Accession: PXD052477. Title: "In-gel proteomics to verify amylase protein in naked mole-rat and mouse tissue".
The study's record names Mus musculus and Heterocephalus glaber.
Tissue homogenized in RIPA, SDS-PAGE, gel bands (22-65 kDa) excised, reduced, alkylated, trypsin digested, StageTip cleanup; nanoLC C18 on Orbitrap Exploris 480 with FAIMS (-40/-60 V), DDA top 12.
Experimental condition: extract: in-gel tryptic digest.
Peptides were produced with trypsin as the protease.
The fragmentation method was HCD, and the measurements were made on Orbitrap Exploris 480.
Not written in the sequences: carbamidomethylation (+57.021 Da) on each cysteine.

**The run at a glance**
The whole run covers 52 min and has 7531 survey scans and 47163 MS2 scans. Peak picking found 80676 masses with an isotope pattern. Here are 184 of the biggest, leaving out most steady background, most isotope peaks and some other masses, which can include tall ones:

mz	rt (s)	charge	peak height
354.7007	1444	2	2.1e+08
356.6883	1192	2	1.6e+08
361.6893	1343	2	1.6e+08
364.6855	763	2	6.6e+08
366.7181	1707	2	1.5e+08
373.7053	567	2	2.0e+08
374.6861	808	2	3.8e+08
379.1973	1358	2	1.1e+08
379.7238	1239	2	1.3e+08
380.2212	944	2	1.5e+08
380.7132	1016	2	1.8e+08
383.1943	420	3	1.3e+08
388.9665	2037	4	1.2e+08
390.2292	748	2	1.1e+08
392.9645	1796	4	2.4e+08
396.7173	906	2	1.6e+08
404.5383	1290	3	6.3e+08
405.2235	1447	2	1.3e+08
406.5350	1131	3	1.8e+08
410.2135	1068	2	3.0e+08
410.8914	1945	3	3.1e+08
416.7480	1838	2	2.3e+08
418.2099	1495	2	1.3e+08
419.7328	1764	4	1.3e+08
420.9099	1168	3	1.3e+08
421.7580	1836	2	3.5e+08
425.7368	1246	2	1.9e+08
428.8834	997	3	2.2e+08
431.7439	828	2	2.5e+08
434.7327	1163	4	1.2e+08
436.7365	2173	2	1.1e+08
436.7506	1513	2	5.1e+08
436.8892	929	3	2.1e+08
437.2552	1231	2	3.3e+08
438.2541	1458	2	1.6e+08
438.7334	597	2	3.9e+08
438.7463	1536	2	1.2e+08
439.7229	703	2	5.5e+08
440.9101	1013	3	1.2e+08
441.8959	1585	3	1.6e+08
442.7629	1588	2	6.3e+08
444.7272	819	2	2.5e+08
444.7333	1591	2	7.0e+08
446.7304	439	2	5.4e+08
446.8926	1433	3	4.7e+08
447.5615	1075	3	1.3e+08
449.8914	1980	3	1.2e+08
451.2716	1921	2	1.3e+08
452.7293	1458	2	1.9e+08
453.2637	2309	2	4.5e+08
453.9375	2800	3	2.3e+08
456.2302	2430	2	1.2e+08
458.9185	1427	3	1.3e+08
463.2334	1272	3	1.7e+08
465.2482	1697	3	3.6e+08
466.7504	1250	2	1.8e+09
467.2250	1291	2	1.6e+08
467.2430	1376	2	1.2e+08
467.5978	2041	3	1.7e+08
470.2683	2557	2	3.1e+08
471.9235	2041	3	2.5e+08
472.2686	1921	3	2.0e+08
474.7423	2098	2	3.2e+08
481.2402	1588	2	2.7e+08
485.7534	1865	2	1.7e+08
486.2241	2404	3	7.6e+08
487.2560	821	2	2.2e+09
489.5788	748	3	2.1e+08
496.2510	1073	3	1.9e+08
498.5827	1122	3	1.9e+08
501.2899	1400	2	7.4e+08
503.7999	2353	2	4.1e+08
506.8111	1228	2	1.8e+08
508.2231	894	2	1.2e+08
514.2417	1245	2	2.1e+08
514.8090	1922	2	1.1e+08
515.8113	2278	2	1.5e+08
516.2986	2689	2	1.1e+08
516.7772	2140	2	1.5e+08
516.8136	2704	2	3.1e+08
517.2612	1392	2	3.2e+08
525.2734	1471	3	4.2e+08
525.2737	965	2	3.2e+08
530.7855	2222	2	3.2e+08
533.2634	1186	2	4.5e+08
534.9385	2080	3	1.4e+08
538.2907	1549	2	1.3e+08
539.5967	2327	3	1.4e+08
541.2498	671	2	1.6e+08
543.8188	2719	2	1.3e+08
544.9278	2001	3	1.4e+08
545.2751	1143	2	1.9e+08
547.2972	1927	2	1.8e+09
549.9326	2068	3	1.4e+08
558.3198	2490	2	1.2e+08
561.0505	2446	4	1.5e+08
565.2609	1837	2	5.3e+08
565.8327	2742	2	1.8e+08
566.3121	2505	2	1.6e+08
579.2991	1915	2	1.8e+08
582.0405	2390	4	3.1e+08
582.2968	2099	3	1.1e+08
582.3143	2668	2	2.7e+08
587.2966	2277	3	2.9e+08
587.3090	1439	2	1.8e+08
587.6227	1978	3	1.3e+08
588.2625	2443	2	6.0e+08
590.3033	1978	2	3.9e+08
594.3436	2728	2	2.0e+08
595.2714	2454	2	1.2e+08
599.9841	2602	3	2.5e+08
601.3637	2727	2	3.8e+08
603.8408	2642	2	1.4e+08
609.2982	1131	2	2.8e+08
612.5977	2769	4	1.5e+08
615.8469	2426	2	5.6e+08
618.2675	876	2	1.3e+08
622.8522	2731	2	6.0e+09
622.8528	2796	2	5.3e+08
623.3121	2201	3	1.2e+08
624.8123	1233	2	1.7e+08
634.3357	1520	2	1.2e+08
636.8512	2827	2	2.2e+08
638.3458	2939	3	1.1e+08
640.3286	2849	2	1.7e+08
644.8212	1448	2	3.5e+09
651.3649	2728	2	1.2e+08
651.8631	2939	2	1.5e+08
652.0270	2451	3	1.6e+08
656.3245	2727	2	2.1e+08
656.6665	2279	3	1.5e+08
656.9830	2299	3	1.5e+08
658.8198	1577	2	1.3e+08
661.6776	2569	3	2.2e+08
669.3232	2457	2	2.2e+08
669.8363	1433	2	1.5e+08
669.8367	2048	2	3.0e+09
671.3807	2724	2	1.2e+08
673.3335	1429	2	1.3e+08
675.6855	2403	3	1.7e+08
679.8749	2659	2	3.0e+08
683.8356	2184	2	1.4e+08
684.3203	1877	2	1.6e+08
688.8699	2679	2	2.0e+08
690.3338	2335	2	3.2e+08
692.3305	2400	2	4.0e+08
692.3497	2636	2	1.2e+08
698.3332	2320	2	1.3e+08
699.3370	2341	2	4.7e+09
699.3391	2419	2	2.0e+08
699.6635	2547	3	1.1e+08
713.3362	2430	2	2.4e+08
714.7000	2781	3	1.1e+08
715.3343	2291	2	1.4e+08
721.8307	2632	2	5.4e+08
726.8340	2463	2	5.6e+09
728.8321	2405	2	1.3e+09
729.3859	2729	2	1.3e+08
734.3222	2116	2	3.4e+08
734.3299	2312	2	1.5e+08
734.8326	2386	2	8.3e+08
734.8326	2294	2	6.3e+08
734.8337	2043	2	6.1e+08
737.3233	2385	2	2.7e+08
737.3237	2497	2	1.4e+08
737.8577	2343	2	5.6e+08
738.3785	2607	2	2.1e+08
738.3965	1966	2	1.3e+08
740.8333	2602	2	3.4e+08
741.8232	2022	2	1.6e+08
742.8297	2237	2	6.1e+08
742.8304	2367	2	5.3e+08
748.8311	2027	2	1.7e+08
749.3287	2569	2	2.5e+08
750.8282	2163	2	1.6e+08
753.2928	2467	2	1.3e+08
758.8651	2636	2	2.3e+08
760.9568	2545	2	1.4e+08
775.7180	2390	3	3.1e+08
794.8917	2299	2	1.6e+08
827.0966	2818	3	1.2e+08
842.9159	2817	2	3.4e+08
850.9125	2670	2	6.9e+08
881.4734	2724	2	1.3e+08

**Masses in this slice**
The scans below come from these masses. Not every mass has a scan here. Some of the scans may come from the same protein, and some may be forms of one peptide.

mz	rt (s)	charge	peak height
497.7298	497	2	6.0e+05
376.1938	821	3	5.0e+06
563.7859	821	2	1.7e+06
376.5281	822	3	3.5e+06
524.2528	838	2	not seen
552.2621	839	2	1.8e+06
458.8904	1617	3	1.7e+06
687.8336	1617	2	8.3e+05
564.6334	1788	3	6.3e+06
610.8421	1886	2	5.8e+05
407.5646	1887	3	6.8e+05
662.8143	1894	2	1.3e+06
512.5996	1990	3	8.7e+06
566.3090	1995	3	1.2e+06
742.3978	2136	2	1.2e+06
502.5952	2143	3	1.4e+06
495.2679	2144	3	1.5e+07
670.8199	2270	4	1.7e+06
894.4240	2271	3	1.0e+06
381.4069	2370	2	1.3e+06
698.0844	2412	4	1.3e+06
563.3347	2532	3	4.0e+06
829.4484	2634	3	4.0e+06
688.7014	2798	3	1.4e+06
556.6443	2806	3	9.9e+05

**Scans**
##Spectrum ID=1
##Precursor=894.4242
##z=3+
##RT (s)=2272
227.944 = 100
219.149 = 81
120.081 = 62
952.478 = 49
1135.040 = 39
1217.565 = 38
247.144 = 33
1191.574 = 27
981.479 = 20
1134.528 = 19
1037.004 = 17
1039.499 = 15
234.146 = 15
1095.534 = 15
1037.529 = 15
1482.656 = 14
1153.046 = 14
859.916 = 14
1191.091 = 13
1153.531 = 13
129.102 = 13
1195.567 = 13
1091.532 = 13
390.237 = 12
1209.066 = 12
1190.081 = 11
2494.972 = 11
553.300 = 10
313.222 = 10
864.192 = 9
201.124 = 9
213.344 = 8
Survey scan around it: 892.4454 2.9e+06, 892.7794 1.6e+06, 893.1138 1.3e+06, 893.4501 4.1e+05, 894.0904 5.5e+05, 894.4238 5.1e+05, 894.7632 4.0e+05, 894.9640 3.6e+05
Candidates: {"FVEDIDSGVHEKEGWPNSTYGVSK via the M+1 peak": 0.90}
Peaks accounted for:
120.081	immonium F
129.102	y_1-H2O
219.149	a_2
234.146	y_2
247.144	b_2
390.237	y_4
553.300	y_5
859.916	y_15(2+)
952.478	y_9
981.479	y_18(2+)
1095.534	y_20(2+)
1153.046	y_21(2+)
1195.567	y_11
1209.066	y_22-NH3(2+)
1217.565	y_22(2+)

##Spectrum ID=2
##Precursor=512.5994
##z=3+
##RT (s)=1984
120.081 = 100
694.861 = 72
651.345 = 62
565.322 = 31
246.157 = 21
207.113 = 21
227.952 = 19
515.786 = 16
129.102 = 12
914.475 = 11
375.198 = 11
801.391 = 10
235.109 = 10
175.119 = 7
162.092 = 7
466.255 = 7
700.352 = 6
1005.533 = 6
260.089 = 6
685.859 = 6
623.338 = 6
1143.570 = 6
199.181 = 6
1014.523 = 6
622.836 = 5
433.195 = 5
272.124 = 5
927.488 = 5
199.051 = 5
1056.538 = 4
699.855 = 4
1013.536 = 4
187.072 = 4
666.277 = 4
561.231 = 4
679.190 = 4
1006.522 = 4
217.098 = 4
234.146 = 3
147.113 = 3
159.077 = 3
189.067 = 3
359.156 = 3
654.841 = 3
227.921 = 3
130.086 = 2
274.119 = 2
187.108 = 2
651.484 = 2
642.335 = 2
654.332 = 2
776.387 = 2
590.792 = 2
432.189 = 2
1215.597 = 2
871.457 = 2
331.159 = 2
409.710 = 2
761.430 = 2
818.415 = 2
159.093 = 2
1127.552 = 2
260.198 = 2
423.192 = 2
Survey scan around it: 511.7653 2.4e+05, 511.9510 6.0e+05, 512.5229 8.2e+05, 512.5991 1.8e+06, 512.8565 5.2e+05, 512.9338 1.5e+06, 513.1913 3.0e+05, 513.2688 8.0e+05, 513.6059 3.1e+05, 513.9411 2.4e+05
Candidates: {"FSGDVVLTARDEAR": 0.99}
Peaks accounted for:
120.081	immonium F
175.119	y_1
207.113	a_2
217.098	b_2-H2O
235.109	b_2
246.157	y_2
260.089	int. SGD
272.124	int. GDV
274.119	b_3-H2O
359.156	int. SGDV
375.198	y_3
409.710	y_7(2+)
466.255	y_8(2+)
515.786	y_9(2+)
565.322	y_10(2+)
622.836	y_11(2+)
623.338	y_11(2+) iso1
642.335	y_12-H2O(2+)
651.345	y_12(2+)
685.859	y_13-H2O(2+)
694.861	y_13(2+)
801.391	y_7-NH3
818.415	y_7
914.475	y_8-NH3
1013.536	y_9-NH3
1143.570	b_11-H2O

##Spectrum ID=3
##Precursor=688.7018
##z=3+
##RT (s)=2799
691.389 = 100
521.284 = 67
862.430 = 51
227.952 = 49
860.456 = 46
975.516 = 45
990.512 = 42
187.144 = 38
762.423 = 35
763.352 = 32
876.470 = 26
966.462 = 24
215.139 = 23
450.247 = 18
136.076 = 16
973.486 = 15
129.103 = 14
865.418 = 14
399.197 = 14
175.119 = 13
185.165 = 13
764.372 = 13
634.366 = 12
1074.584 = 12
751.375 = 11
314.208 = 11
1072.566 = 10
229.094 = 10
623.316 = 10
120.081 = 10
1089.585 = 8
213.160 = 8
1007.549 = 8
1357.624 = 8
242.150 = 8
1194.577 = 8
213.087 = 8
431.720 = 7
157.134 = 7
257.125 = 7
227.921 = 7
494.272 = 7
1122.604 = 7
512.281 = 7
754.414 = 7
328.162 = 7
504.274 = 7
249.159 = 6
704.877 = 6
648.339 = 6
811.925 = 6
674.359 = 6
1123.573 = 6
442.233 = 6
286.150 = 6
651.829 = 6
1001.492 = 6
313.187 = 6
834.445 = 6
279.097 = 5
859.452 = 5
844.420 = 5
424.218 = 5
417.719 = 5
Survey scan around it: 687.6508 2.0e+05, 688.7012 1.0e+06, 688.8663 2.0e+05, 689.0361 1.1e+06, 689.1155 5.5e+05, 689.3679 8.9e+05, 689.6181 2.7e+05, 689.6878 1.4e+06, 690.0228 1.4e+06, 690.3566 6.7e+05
Candidates: {"KEYGGLDVLVNNAGIAFQR": 0.99}
Peaks accounted for:
120.081	immonium F
136.076	immonium Y
175.119	y_1
185.165	int. VL-CO
213.160	int. VL
229.094	int. NN
242.150	int. AGI
286.150	y_2-NH3
313.187	int. AGIA
431.720	b_8(2+)
450.247	y_3
521.284	y_4
634.366	y_5
648.339	b_6
674.359	y_6-NH3
691.389	y_6
762.423	y_7
844.420	b_8-H2O
862.430	b_8
876.470	y_8
973.486	y_9-NH3
975.516	b_9
990.512	y_9
1074.584	b_10
1089.585	y_10
Looks chimeric with: GAQAAIVVYDITNQETFAR/3 at m/z 689.69, with b_3 257.125, b_4 328.162, b_5 399.197, y_4 494.272, b_6 512.281, y_5 623.316, y_6 751.375, y_7 865.418, y_8 966.462, y_10 1194.577

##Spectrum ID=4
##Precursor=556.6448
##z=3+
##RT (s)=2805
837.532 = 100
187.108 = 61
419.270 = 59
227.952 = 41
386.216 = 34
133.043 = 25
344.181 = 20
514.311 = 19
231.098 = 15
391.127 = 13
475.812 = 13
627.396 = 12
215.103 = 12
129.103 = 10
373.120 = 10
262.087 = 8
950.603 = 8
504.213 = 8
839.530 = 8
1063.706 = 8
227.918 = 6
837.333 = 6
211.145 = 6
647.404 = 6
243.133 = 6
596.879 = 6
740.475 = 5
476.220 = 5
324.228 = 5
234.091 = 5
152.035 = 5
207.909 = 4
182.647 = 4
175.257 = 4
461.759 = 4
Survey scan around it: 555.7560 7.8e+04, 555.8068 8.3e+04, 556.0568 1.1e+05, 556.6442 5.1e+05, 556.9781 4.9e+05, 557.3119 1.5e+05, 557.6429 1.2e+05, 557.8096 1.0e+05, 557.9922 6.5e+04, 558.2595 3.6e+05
Candidates: {"DVCTELLPLIKPGGR": 0.99}
Peaks accounted for:
133.043	immonium C(cam)
187.108	a_2
211.145	int. LP
215.103	b_2
231.098	int. TE
234.091	int. CT-CO
243.133	int. EL
262.087	int. CT
324.228	int. LLP
344.181	int. TEL
373.120	int. CTE-H2O
386.216	y_4
391.127	int. CTE
419.270	y_8(2+)
475.812	y_9(2+)
504.213	int. CTEL
514.311	y_5
596.879	y_11(2+)
627.396	y_6
647.404	y_12(2+)
740.475	y_7
837.532	y_8
1063.706	y_10

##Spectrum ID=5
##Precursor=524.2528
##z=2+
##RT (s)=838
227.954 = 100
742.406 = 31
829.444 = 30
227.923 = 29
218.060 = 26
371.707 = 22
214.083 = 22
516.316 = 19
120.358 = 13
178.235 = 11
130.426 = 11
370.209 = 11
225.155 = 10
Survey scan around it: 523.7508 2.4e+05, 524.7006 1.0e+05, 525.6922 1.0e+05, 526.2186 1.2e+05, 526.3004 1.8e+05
Candidates: {"GCSPELQQK via the M+1 peak": 0.85, "something unlisted": 0.15}
Peaks accounted for:
218.060	b_2
370.209	int. LQQ
371.707	y_6(2+)
516.316	y_4
742.406	y_6
829.444	y_7

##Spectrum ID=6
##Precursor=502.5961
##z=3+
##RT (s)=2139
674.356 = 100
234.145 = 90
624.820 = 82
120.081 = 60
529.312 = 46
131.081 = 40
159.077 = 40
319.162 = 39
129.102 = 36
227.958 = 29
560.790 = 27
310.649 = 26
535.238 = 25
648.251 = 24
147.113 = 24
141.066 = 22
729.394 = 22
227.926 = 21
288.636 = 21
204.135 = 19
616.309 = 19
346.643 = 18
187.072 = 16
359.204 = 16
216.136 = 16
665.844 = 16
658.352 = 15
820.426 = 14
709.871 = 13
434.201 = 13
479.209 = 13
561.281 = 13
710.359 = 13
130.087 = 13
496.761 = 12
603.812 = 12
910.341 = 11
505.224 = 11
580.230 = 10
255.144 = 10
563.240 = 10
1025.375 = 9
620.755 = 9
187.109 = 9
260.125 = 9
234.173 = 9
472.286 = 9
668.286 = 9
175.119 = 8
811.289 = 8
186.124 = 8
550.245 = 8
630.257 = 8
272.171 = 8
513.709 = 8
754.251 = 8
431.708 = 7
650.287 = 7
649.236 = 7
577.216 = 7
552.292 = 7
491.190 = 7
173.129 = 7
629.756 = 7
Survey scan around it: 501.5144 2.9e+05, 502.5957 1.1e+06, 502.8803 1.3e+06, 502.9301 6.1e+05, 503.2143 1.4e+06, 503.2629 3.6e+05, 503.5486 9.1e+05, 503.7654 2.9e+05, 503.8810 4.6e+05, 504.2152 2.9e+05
Candidates: no reliable match

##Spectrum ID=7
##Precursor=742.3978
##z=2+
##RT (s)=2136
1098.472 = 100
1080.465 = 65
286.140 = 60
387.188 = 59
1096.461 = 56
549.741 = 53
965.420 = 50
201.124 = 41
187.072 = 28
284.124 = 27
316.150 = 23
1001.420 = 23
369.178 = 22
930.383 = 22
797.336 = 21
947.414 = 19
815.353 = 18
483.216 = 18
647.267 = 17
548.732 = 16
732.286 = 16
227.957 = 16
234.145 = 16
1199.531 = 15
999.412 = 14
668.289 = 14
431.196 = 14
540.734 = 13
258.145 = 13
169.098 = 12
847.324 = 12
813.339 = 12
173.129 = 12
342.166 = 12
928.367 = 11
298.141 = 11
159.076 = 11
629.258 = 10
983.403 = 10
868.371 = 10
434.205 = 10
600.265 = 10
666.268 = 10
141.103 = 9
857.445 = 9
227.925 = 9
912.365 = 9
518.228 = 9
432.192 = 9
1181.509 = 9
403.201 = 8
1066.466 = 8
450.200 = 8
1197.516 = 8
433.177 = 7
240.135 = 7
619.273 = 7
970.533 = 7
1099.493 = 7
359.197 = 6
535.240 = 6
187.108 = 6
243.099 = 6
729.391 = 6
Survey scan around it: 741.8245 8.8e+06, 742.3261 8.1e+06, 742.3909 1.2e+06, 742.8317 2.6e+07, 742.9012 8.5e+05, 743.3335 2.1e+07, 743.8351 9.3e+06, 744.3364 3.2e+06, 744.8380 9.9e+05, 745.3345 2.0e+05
Candidates: {"SAVQQLQAEGLSPR": 0.90}
Peaks accounted for:
159.076	b_2
240.135	b_3-H2O
258.145	b_3
369.178	b_4-NH3
729.391	y_7
857.445	y_8
970.533	y_9

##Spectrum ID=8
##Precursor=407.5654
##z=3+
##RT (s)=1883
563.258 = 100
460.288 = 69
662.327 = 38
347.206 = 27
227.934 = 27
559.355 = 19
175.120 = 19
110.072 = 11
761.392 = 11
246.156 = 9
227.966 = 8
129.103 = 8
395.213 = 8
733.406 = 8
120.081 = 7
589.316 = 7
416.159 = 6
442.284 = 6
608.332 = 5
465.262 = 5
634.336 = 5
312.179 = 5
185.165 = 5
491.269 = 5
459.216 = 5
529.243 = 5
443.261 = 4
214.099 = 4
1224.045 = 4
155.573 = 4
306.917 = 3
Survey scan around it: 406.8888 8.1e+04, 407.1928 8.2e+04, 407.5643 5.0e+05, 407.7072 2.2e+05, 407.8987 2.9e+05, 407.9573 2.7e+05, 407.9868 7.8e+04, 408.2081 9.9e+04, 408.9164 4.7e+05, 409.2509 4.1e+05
Candidates: {"RFSGDVVLTAR": 0.99}
Peaks accounted for:
120.081	immonium F
175.120	y_1
246.156	y_2
347.206	y_3
442.284	y_4-H2O
443.261	y_4-NH3
460.288	y_4
559.355	y_5
563.258	b_5
634.336	a_6
662.327	b_6
761.392	b_7

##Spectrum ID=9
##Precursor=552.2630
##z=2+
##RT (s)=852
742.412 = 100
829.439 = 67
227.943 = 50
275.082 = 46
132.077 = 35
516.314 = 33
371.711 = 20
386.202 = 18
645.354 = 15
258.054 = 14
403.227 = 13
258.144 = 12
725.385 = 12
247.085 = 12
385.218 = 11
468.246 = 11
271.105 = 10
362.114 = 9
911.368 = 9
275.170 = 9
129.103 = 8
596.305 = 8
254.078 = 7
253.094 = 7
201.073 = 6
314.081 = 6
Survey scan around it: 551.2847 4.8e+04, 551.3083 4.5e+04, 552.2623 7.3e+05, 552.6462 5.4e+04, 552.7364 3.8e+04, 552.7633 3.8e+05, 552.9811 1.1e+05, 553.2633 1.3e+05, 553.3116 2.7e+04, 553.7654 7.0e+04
Candidates: {"NCSPELQQK": 0.99}
Peaks accounted for:
129.103	y_1-H2O
247.085	a_2
258.054	b_2-NH3
258.144	y_2-NH3
275.082	b_2
275.170	y_2
362.114	b_3
371.711	y_6(2+)
385.218	y_3-H2O
386.202	y_3-NH3
403.227	y_3
468.246	int. PELQ
516.314	y_4
596.305	int. PELQQ
645.354	y_5
725.385	y_6-NH3
742.412	y_6
829.439	y_7

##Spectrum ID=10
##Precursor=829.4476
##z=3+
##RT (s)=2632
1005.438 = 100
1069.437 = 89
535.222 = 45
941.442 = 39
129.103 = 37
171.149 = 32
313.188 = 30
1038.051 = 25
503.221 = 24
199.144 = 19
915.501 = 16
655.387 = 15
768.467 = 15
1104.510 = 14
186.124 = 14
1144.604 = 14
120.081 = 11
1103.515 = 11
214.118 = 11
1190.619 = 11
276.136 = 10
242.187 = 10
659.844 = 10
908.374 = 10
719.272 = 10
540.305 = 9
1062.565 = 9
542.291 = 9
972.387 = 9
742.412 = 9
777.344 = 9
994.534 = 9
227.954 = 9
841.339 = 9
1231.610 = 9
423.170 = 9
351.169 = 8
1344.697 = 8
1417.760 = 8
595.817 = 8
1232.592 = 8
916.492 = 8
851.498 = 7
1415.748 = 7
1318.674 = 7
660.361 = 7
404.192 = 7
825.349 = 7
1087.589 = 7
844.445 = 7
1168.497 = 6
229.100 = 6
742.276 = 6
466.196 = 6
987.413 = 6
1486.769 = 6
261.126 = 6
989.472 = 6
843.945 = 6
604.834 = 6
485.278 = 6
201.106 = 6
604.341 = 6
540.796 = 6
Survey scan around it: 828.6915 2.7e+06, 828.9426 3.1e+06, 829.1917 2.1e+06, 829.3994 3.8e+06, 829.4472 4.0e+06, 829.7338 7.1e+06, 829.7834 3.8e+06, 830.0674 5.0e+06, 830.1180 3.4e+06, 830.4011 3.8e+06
Candidates: {"VVNVSSTLSLAALKNCSPELQQK": 0.99}
Peaks accounted for:
129.103	y_1-H2O
171.149	a_2
199.144	b_2
313.188	b_3
742.412	y_6
843.945	y_15(2+)
844.445	y_15(2+) iso1
989.472	y_8
994.534	y_18(2+)
1038.051	y_19(2+)
1087.589	y_20(2+)
1103.515	y_9
1104.510	y_9 iso1
1144.604	y_21(2+)
1231.610	y_10
1344.697	y_11
1415.748	y_12
1486.769	y_13

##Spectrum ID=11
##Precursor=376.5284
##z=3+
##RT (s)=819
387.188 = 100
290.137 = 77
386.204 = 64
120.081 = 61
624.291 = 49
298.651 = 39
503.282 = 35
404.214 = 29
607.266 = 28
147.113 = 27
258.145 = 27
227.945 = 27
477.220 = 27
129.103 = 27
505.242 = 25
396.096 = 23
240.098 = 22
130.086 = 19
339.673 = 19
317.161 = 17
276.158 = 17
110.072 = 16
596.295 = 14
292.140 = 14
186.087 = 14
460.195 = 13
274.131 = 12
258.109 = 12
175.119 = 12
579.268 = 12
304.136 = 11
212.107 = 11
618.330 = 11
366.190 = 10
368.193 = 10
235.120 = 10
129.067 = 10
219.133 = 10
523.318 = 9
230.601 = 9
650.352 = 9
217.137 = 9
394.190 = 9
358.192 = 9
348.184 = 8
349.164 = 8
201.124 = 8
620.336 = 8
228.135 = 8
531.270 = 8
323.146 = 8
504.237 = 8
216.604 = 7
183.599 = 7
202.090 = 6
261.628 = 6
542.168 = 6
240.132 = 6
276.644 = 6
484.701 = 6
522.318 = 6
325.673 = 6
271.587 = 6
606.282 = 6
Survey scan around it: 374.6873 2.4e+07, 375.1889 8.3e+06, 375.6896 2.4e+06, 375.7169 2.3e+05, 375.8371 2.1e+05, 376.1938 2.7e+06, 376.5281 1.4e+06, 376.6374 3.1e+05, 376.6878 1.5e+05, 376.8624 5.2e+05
Candidates: {"GPHGQFVQEK via the M+1 peak": 0.99}
Peaks accounted for:
110.072	immonium H
120.081	immonium F
129.103	y_1-H2O
130.086	y_1-NH3
147.113	y_1
186.087	int. GQ
228.135	int. VQ
230.601	b_5-NH3(2+)
235.120	int. PH
240.098	int. QE-H2O
258.109	int. QE
258.145	y_2-H2O
274.131	b_3-H2O
276.158	y_2
292.140	b_3
304.136	b_6-NH3(2+)
317.161	y_5-NH3(2+)
323.146	int. HGQ
349.164	b_4
386.204	y_3-H2O
387.188	y_3-NH3
404.214	y_3
460.195	b_5-NH3
477.220	b_5
503.282	y_4
596.295	a_6
606.282	b_6-H2O
607.266	b_6-NH3
624.291	b_6
650.352	y_5

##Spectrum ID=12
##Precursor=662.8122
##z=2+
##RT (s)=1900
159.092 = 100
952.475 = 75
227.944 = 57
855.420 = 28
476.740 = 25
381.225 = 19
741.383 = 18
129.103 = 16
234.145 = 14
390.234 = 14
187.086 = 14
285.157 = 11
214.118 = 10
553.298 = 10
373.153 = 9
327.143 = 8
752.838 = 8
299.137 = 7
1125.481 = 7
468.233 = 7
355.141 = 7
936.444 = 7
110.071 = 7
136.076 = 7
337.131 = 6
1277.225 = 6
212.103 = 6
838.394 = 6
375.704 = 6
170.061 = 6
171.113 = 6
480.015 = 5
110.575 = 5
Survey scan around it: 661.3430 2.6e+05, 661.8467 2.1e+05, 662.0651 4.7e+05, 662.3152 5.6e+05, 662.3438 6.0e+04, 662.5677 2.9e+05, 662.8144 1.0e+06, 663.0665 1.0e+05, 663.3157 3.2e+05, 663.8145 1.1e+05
Candidates: {"EGWPNSTYGVSK": 0.99}
Peaks accounted for:
129.103	y_1-H2O
136.076	immonium Y
159.092	immonium W
212.103	int. PN
234.145	y_2
299.137	int. PNS
355.141	b_3-H2O
373.153	b_3
390.234	y_4
468.233	y_9-NH3(2+)
476.740	y_9(2+)
553.298	y_5
741.383	y_7
838.394	y_8-NH3
855.420	y_8
952.475	y_9

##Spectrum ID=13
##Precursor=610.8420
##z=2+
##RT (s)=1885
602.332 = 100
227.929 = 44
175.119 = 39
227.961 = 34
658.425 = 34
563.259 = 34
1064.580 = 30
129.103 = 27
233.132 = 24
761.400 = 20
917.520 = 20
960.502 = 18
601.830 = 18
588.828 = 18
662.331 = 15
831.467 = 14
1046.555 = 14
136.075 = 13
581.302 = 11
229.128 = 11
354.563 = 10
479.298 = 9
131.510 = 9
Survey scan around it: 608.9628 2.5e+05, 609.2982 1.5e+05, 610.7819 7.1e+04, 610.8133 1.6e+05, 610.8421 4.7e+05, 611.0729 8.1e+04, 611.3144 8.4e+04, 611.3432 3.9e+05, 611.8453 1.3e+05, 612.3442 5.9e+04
The same neutral mass as scan 8, in a different charge state and at about the same time. Recurring here: that scan's b_5, b_6, b_7 and y_1.
Candidates: {"RFSGDVVLTAR": 0.99}
Peaks accounted for:
175.119	y_1
229.128	y_2-NH3
563.259	b_5
601.830	precursor-H2O(2+)
602.332	precursor-NH3(2+)
658.425	y_6
662.331	b_6
761.400	b_7
917.520	y_9
1046.555	b_10
1064.580	y_10

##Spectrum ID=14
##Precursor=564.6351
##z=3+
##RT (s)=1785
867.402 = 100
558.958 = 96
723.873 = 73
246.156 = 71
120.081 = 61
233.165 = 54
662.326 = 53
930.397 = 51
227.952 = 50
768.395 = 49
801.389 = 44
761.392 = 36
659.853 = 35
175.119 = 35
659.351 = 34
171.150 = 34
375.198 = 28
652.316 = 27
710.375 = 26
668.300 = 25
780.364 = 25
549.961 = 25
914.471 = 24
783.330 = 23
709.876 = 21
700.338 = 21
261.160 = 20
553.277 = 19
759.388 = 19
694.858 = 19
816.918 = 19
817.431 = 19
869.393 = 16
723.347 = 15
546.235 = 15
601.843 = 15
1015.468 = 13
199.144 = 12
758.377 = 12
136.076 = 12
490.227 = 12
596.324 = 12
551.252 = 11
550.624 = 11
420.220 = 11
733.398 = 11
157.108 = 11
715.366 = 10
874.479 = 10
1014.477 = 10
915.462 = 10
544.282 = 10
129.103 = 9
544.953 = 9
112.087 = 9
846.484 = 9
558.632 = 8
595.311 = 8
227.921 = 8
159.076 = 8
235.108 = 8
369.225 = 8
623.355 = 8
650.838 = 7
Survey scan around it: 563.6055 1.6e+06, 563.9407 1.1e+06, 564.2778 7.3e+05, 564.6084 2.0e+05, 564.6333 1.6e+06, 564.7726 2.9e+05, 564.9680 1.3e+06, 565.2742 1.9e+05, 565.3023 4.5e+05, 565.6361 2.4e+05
Compared with scan 2, the neutral mass is about 156.11 Da heavier. Shared peaks include that scan's y_1, y_2, y_3 and y_13(2+).
Candidates: {"RFSGDVVLTARDEAR": 0.99}
Peaks accounted for:
112.087	immonium R-NH3
120.081	immonium F
157.108	y_1-H2O
171.150	int. VV-CO
175.119	y_1
199.144	int. VV
235.108	int. FS
246.156	y_2
375.198	y_3
490.227	y_4
546.235	b_5-NH3
558.632	precursor-H2O(3+)
558.958	precursor-NH3(3+)
601.843	b_11(2+)
650.838	b_12-NH3(2+)
659.351	b_12(2+)
659.853	b_12(2+) iso1
662.326	b_6
694.858	y_13(2+)
700.338	y_6-NH3
715.366	b_13-NH3(2+)
723.873	b_13(2+)
733.398	a_7
759.388	b_14(2+)
761.392	b_7
768.395	y_14(2+)
801.389	y_7-NH3
846.484	a_8
874.479	b_8
914.471	y_8-NH3
Looks chimeric with: LFSGATMASSR/2 at m/z 564.28, with b_2 261.160, y_4 420.220, y_7 723.347, y_8 780.364, y_9 867.402

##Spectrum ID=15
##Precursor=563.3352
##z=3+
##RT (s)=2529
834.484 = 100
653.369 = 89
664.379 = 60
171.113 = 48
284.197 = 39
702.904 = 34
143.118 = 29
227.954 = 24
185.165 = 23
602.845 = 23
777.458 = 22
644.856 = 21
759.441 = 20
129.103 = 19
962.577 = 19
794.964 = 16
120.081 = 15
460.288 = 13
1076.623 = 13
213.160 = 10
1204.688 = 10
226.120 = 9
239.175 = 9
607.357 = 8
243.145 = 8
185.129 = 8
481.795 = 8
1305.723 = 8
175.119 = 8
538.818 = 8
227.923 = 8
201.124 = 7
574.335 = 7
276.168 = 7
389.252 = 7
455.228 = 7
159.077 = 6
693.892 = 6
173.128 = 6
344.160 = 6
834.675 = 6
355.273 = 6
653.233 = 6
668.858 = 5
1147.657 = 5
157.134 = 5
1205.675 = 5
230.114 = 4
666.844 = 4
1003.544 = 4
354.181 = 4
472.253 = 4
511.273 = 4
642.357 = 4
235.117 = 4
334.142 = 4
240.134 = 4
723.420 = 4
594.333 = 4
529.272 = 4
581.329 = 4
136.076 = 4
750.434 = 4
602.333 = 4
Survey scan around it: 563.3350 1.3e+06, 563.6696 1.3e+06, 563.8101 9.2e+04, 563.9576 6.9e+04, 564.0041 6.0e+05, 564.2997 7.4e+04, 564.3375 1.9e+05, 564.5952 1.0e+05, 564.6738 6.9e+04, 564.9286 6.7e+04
Candidates: {"VALVTGANKGIGFAITR": 0.99}
Peaks accounted for:
120.081	immonium F
143.118	a_2
157.134	int. AL-CO
159.077	int. TG
171.113	b_2
173.128	int. VT-CO
175.119	y_1
185.129	int. AL
185.165	int. LV-CO
201.124	int. VT
213.160	int. LV
230.114	int. TGA
243.145	int. NK
276.168	y_2
284.197	b_3
389.252	y_3
460.288	y_4
481.795	y_9(2+)
538.818	y_10(2+)
574.335	y_11(2+)
594.333	y_12-NH3(2+)
602.845	y_12(2+)
607.357	y_5
644.856	y_13-NH3(2+)
653.369	y_13(2+)
664.379	y_6
693.892	y_14-H2O(2+)
702.904	y_14(2+)
750.434	y_15-H2O(2+)
759.441	y_15(2+)
777.458	y_7
794.964	y_16(2+)
834.484	y_8
962.577	y_9
1076.623	y_10
1147.657	y_11
1204.688	y_12
1305.723	y_13

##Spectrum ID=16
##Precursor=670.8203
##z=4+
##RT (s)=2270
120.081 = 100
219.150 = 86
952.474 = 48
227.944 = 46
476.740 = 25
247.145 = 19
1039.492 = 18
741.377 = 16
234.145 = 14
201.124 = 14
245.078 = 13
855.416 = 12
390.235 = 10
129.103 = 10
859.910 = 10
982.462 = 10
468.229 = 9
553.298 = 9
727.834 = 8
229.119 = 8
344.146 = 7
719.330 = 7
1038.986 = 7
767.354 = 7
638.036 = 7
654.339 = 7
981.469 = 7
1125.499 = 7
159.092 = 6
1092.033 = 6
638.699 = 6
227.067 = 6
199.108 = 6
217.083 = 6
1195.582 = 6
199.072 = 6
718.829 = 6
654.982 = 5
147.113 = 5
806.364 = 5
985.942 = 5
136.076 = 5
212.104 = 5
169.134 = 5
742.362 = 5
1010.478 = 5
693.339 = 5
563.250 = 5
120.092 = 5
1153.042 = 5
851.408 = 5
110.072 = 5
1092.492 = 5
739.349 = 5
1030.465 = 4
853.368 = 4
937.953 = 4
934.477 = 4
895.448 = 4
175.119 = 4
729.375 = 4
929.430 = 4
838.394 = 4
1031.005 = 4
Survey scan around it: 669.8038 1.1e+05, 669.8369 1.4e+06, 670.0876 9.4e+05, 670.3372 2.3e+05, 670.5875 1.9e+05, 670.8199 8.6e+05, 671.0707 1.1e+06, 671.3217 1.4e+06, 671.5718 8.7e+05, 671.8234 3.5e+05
Relative to scan 12, this peptide measures about 1355.64 Da heavier. The peaks in common include scan 12's y_2, y_4, y_5, y_7, y_8, y_9 and y_9(2+).
Candidates: {"FVEDIDSGVHEKEGWPNSTYGVSK": 0.99}
Peaks accounted for:
110.072	immonium H
120.081	immonium F
129.103	y_1-H2O
136.076	immonium Y
147.113	y_1
159.092	immonium W
201.124	int. VE-CO
212.104	int. PN
217.083	int. ED-CO
219.150	a_2
227.067	int. ED-H2O
229.119	int. VE
234.145	y_2
245.078	int. ED
247.145	b_2
344.146	int. VED
390.235	y_4
468.229	y_9-NH3(2+)
476.740	y_9(2+)
553.298	y_5
563.250	int. PNSTY
654.339	y_6
719.330	b_6
741.377	y_7
806.364	b_7
838.394	y_8-NH3
855.416	y_8
859.910	y_15(2+)
937.953	y_17(2+)
952.474	y_9
981.469	y_18(2+)
1030.465	y_19-NH3(2+)
1038.986	y_19(2+)
1153.042	y_21(2+)
1195.582	y_11

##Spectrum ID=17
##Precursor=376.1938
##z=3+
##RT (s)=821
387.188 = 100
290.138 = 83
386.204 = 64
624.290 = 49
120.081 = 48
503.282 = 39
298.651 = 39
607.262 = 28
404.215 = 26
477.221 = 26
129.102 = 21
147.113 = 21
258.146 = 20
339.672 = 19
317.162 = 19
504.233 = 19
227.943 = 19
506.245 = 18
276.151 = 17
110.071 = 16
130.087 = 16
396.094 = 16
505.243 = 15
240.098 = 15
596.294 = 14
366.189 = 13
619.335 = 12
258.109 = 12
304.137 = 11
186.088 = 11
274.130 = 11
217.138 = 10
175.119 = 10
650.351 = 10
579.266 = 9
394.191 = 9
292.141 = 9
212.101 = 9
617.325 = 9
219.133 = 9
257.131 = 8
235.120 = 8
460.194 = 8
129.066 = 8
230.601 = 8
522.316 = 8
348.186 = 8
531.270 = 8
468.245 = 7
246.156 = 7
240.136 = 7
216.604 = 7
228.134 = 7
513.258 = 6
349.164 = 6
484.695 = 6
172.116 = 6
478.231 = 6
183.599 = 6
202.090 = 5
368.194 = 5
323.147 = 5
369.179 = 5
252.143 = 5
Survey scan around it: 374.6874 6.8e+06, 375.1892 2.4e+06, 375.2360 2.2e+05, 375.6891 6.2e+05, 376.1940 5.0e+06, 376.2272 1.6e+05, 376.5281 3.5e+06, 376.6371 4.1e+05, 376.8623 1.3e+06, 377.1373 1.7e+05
Candidates: {"GPHGQFVQEK": 0.99}
Peaks accounted for:
110.071	immonium H
120.081	immonium F
129.102	y_1-H2O
130.087	y_1-NH3
147.113	y_1
186.088	int. GQ
228.134	int. VQ
230.601	b_5-NH3(2+)
235.120	int. PH
240.098	int. QE-H2O
252.143	y_4(2+)
258.109	int. QE
258.146	y_2-H2O
274.130	b_3-H2O
292.141	b_3
304.137	b_6-NH3(2+)
317.162	y_5-NH3(2+)
323.147	int. HGQ
349.164	b_4
386.204	y_3-H2O
387.188	y_3-NH3
404.215	y_3
460.194	b_5-NH3
477.221	b_5
478.231	y_8-NH3(2+)
503.282	y_4
596.294	a_6
607.262	b_6-NH3
624.290	b_6
650.351	y_5

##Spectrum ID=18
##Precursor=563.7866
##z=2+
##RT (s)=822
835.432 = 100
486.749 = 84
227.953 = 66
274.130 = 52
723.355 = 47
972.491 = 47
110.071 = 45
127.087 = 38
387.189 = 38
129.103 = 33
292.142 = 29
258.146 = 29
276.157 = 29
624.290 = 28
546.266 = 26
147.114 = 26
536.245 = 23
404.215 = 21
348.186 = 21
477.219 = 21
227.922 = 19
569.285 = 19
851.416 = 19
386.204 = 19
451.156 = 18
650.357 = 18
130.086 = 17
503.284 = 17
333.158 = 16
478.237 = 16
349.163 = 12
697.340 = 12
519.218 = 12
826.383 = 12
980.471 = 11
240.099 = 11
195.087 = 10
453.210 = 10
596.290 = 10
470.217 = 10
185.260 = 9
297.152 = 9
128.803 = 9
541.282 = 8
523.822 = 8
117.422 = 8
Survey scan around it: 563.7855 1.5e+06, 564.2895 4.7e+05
The same neutral mass as scan 17, at another charge and at about the same time. The peaks in common include that scan's b_3, b_4, b_5, b_6, y_1, y_3, y_4 and y_5.
Candidates: {"GPHGQFVQEK": 0.99}
Peaks accounted for:
110.071	immonium H
127.087	a_2
129.103	y_1-H2O
130.086	y_1-NH3
147.114	y_1
195.087	int. HG
258.146	y_2-H2O
274.130	b_3-H2O
276.157	y_2
292.142	b_3
333.158	int. GQF
349.163	b_4
386.204	y_3-H2O
387.189	y_3-NH3
404.215	y_3
470.217	int. HGQF
477.219	b_5
478.237	y_8-NH3(2+)
486.749	y_8(2+)
503.284	y_4
624.290	b_6
650.357	y_5
723.355	b_7
835.432	y_7
851.416	b_8
972.491	y_8
980.471	b_9

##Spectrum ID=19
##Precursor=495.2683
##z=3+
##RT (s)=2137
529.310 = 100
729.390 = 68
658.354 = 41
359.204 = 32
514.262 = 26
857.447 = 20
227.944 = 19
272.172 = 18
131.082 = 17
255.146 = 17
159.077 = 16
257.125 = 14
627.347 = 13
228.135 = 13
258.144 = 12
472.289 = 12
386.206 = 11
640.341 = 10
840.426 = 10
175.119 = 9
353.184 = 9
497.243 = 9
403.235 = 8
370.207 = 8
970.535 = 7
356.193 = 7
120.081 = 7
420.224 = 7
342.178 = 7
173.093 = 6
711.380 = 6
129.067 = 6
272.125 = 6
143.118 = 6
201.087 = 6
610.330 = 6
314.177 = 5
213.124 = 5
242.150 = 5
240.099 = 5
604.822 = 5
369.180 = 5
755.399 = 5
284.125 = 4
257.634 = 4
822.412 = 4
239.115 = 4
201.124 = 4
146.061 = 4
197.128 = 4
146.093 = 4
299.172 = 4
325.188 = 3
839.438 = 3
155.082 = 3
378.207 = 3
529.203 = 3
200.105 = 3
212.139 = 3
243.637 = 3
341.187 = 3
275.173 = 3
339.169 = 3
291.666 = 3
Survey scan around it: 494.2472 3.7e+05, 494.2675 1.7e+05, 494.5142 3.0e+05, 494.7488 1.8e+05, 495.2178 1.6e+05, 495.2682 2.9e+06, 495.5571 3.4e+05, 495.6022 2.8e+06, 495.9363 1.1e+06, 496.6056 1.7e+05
The same neutral mass as scan 7, at another charge and at about the same time. Shared peaks include scan 7's b_2, b_3, y_7, y_8 and y_9.
Candidates: {"SAVQQLQAEGLSPR": 0.99}
Peaks accounted for:
131.082	a_2
159.077	b_2
173.093	int. AE-CO
175.119	y_1
200.105	int. QA
201.087	int. AE
201.124	int. LS
228.135	y_4-NH3(2+)
242.150	int. QL
255.146	y_2-NH3
257.125	int. QQ
258.144	b_3
272.172	y_2
299.172	int. AVQ
342.178	y_3-NH3
356.193	y_7-H2O(2+)
359.204	y_3
369.180	b_4-NH3
370.207	int. QQL
386.206	b_4
420.224	y_8-H2O(2+)
472.289	y_4
514.262	b_5
529.310	y_5
604.822	y_11-H2O(2+)
627.347	b_6
640.341	y_6-H2O
658.354	y_6
711.380	y_7-H2O
729.390	y_7
755.399	b_7
839.438	y_8-H2O
840.426	y_8-NH3
857.447	y_8
970.535	y_9

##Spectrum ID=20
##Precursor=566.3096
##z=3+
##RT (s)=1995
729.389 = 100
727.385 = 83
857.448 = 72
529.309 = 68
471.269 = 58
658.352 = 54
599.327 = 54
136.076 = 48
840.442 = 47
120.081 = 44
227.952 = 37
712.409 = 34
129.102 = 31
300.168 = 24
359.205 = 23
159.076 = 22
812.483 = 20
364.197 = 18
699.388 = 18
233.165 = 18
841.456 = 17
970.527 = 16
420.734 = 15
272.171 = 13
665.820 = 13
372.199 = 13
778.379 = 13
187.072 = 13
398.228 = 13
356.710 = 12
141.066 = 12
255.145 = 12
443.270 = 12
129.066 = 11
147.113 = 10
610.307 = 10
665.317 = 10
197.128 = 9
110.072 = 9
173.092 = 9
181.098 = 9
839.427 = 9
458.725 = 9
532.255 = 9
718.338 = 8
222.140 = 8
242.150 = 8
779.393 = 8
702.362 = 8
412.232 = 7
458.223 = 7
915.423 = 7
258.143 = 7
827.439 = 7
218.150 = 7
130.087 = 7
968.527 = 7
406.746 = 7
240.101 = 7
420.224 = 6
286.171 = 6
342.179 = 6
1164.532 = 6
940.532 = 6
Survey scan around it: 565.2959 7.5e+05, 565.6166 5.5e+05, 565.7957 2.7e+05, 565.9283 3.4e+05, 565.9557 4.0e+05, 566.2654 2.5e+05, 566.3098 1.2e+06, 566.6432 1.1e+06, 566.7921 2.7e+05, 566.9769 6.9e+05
Relative to scan 19, the neutral mass is about 213.12 Da heavier. Recurring here: that scan's y_2, y_3, y_5, y_6, y_7, y_8 and y_9. Shifted by that mass: scan 19's b_2 to 372.199 (b_4 here), b_3 to 471.269 (b_5 here), b_4 to 599.327 (b_6 here), b_5 to 727.385 (b_7 here), b_7 to 968.527 (b_9 here).
Candidates: {"GRSAVQQLQAEGLSPR": 0.99}
Peaks accounted for:
141.066	int. SA-H2O
159.076	int. SA
187.072	int. EG
242.150	int. QL
255.145	y_2-NH3
258.143	int. SAV
272.171	y_2
300.168	b_6(2+)
342.179	y_3-NH3
359.205	y_3
364.197	b_7(2+)
372.199	b_4
420.224	y_8-H2O(2+)
420.734	b_8(2+)
443.270	a_5
471.269	b_5
529.309	y_5
599.327	b_6
658.352	y_6
699.388	a_7
727.385	b_7
729.389	y_7
857.448	y_8
940.532	a_9
968.527	b_9
970.527	y_9

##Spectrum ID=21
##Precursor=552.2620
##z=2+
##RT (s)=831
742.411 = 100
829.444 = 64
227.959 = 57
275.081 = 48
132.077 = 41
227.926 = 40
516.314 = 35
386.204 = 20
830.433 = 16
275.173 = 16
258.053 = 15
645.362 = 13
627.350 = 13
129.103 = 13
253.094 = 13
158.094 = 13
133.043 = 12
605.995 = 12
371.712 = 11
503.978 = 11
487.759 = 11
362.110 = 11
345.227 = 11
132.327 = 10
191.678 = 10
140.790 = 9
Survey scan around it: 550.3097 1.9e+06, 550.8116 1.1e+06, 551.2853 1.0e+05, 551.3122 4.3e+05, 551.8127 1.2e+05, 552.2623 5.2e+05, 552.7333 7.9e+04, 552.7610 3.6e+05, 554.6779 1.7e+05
Same precursor as scan 9 and at about the same time. Recurring here: that scan's b_2, b_3, y_2, y_4, y_5, y_6, y_6(2+) and y_7.
Candidates: {"NCSPELQQK": 0.99}
Peaks accounted for:
129.103	y_1-H2O
133.043	immonium C(cam)
258.053	b_2-NH3
275.081	b_2
275.173	y_2
362.110	b_3
371.712	y_6(2+)
386.204	y_3-NH3
516.314	y_4
627.350	y_5-H2O
645.362	y_5
742.411	y_6
829.444	y_7

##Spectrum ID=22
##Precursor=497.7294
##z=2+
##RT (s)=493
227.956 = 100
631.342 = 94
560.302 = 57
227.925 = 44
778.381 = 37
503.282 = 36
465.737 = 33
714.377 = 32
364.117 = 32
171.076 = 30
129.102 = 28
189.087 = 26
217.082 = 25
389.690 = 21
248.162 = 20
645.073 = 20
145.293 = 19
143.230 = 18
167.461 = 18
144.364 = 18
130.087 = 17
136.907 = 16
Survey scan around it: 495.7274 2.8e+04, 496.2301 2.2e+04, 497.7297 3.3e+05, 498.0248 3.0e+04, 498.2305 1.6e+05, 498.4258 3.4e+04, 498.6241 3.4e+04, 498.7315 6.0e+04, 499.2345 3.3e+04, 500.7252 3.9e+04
Candidates: {"TDM(ox)AGPSATK": 0.99}
Peaks accounted for:
129.102	y_1-H2O
130.087	y_1-NH3
189.087	a_2
217.082	b_2
248.162	y_2
364.117	b_3
389.690	y_8(2+)
503.282	y_5
560.302	y_6
631.342	y_7
714.377	y_8-CH4SO
778.381	y_8

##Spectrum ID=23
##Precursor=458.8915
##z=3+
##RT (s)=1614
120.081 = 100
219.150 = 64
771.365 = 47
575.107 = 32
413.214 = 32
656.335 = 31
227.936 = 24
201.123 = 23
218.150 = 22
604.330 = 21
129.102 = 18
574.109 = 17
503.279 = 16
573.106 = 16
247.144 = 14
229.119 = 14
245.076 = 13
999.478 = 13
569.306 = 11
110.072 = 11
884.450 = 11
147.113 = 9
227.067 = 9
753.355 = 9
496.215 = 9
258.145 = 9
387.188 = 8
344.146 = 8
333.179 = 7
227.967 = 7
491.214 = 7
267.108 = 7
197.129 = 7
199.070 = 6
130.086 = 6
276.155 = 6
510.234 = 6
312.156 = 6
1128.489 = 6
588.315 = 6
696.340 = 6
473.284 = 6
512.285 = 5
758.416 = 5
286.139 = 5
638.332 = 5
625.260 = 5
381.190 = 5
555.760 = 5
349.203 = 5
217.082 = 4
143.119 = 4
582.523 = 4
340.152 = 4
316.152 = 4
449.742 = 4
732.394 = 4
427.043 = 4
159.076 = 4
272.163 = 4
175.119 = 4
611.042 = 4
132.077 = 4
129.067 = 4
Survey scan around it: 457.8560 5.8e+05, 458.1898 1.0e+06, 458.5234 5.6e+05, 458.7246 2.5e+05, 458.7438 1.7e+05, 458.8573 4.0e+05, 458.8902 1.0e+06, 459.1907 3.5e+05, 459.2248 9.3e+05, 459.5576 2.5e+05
Candidates: {"FVEDIDSGVHEK": 0.99}
Peaks accounted for:
110.072	immonium H
120.081	immonium F
129.102	y_1-H2O
130.086	y_1-NH3
147.113	y_1
201.123	int. VE-CO
217.082	int. ED-CO
219.150	a_2
227.067	int. ED-H2O
229.119	int. VE
245.076	int. ED
247.144	b_2
258.145	y_2-H2O
267.108	int. HE
276.155	y_2
316.152	int. IDS
344.146	int. VED
381.190	int. SGVH
413.214	y_3
491.214	b_4
512.285	y_4
555.760	y_10-H2O(2+)
569.306	y_5
638.332	y_6-H2O
656.335	y_6
753.355	y_7-H2O
771.365	y_7
884.450	y_8
999.478	y_9

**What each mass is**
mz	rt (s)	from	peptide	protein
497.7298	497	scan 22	TDM(ox)AGPSATK	a variant or close relative of Carbonyl reductase (NADPH) (A0AAX6P322)
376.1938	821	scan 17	GPHGQFVQEK	a variant or close relative of Carbonyl reductase (NADPH) (A0AAX6P322)
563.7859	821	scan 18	GPHGQFVQEK	a variant or close relative of Carbonyl reductase (NADPH) (A0AAX6P322)
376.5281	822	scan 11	GPHGQFVQEK via the M+1 peak	a variant or close relative of Carbonyl reductase (NADPH) (A0AAX6P322)
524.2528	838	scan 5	GCSPELQQK via the M+1 peak	a variant or close relative of Carbonyl reductase (NADPH) (A0AAX6P322)
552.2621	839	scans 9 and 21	NCSPELQQK	Carbonyl reductase (NADPH) (A0AAX6P322)
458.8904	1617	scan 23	FVEDIDSGVHEK	Carbonyl reductase (NADPH) (A0AAX6P322)
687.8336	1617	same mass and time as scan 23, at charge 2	FVEDIDSGVHEK	Carbonyl reductase (NADPH) (A0AAX6P322)
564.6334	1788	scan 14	RFSGDVVLTARDEAR	Carbonyl reductase (NADPH) (A0AAX6P322)
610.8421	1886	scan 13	RFSGDVVLTAR	Carbonyl reductase (NADPH) (A0AAX6P322)
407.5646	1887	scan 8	RFSGDVVLTAR	Carbonyl reductase (NADPH) (A0AAX6P322)
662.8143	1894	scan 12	EGWPNSTYGVSK	Carbonyl reductase (NADPH) (A0AAX6P322)
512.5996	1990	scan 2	FSGDVVLTARDEAR	Carbonyl reductase (NADPH) (A0AAX6P322)
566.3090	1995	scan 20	GRSAVQQLQAEGLSPR	Carbonyl reductase (NADPH) (A0AAX6P322)
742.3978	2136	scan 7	SAVQQLQAEGLSPR	Carbonyl reductase (NADPH) (A0AAX6P322)
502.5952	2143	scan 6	no label	-
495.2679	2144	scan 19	SAVQQLQAEGLSPR	Carbonyl reductase (NADPH) (A0AAX6P322)
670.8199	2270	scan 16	FVEDIDSGVHEKEGWPNSTYGVSK	Carbonyl reductase (NADPH) (A0AAX6P322)
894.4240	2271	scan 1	FVEDIDSGVHEKEGWPNSTYGVSK via the M+1 peak	Carbonyl reductase (NADPH) (A0AAX6P322)
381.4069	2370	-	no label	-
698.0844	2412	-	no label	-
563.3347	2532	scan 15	VALVTGANKGIGFAITR	Carbonyl reductase (NADPH) (A0AAX6P322) (or a close relative)
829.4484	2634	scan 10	VVNVSSTLSLAALKNCSPELQQK	Carbonyl reductase (NADPH) (A0AAX6P322)
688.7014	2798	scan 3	KEYGGLDVLVNNAGIAFQR	Carbonyl reductase (NADPH) (A0AAX6P322)
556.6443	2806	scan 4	DVCTELLPLIKPGGR	a variant or close relative of Carbonyl reductase (NADPH) (A0AAX6P322)

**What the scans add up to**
- Scans 1, 2, 3, 4, 5, 7, 8, 9, 10, 11, 12, 13, 14, 15, 16, 17, 18, 19, 20, 21, 22 and 23: 16 peptides of Carbonyl reductase (NADPH) (LOC101707305, A0AAX6P322, Heterocephalus glaber) or of its close relatives.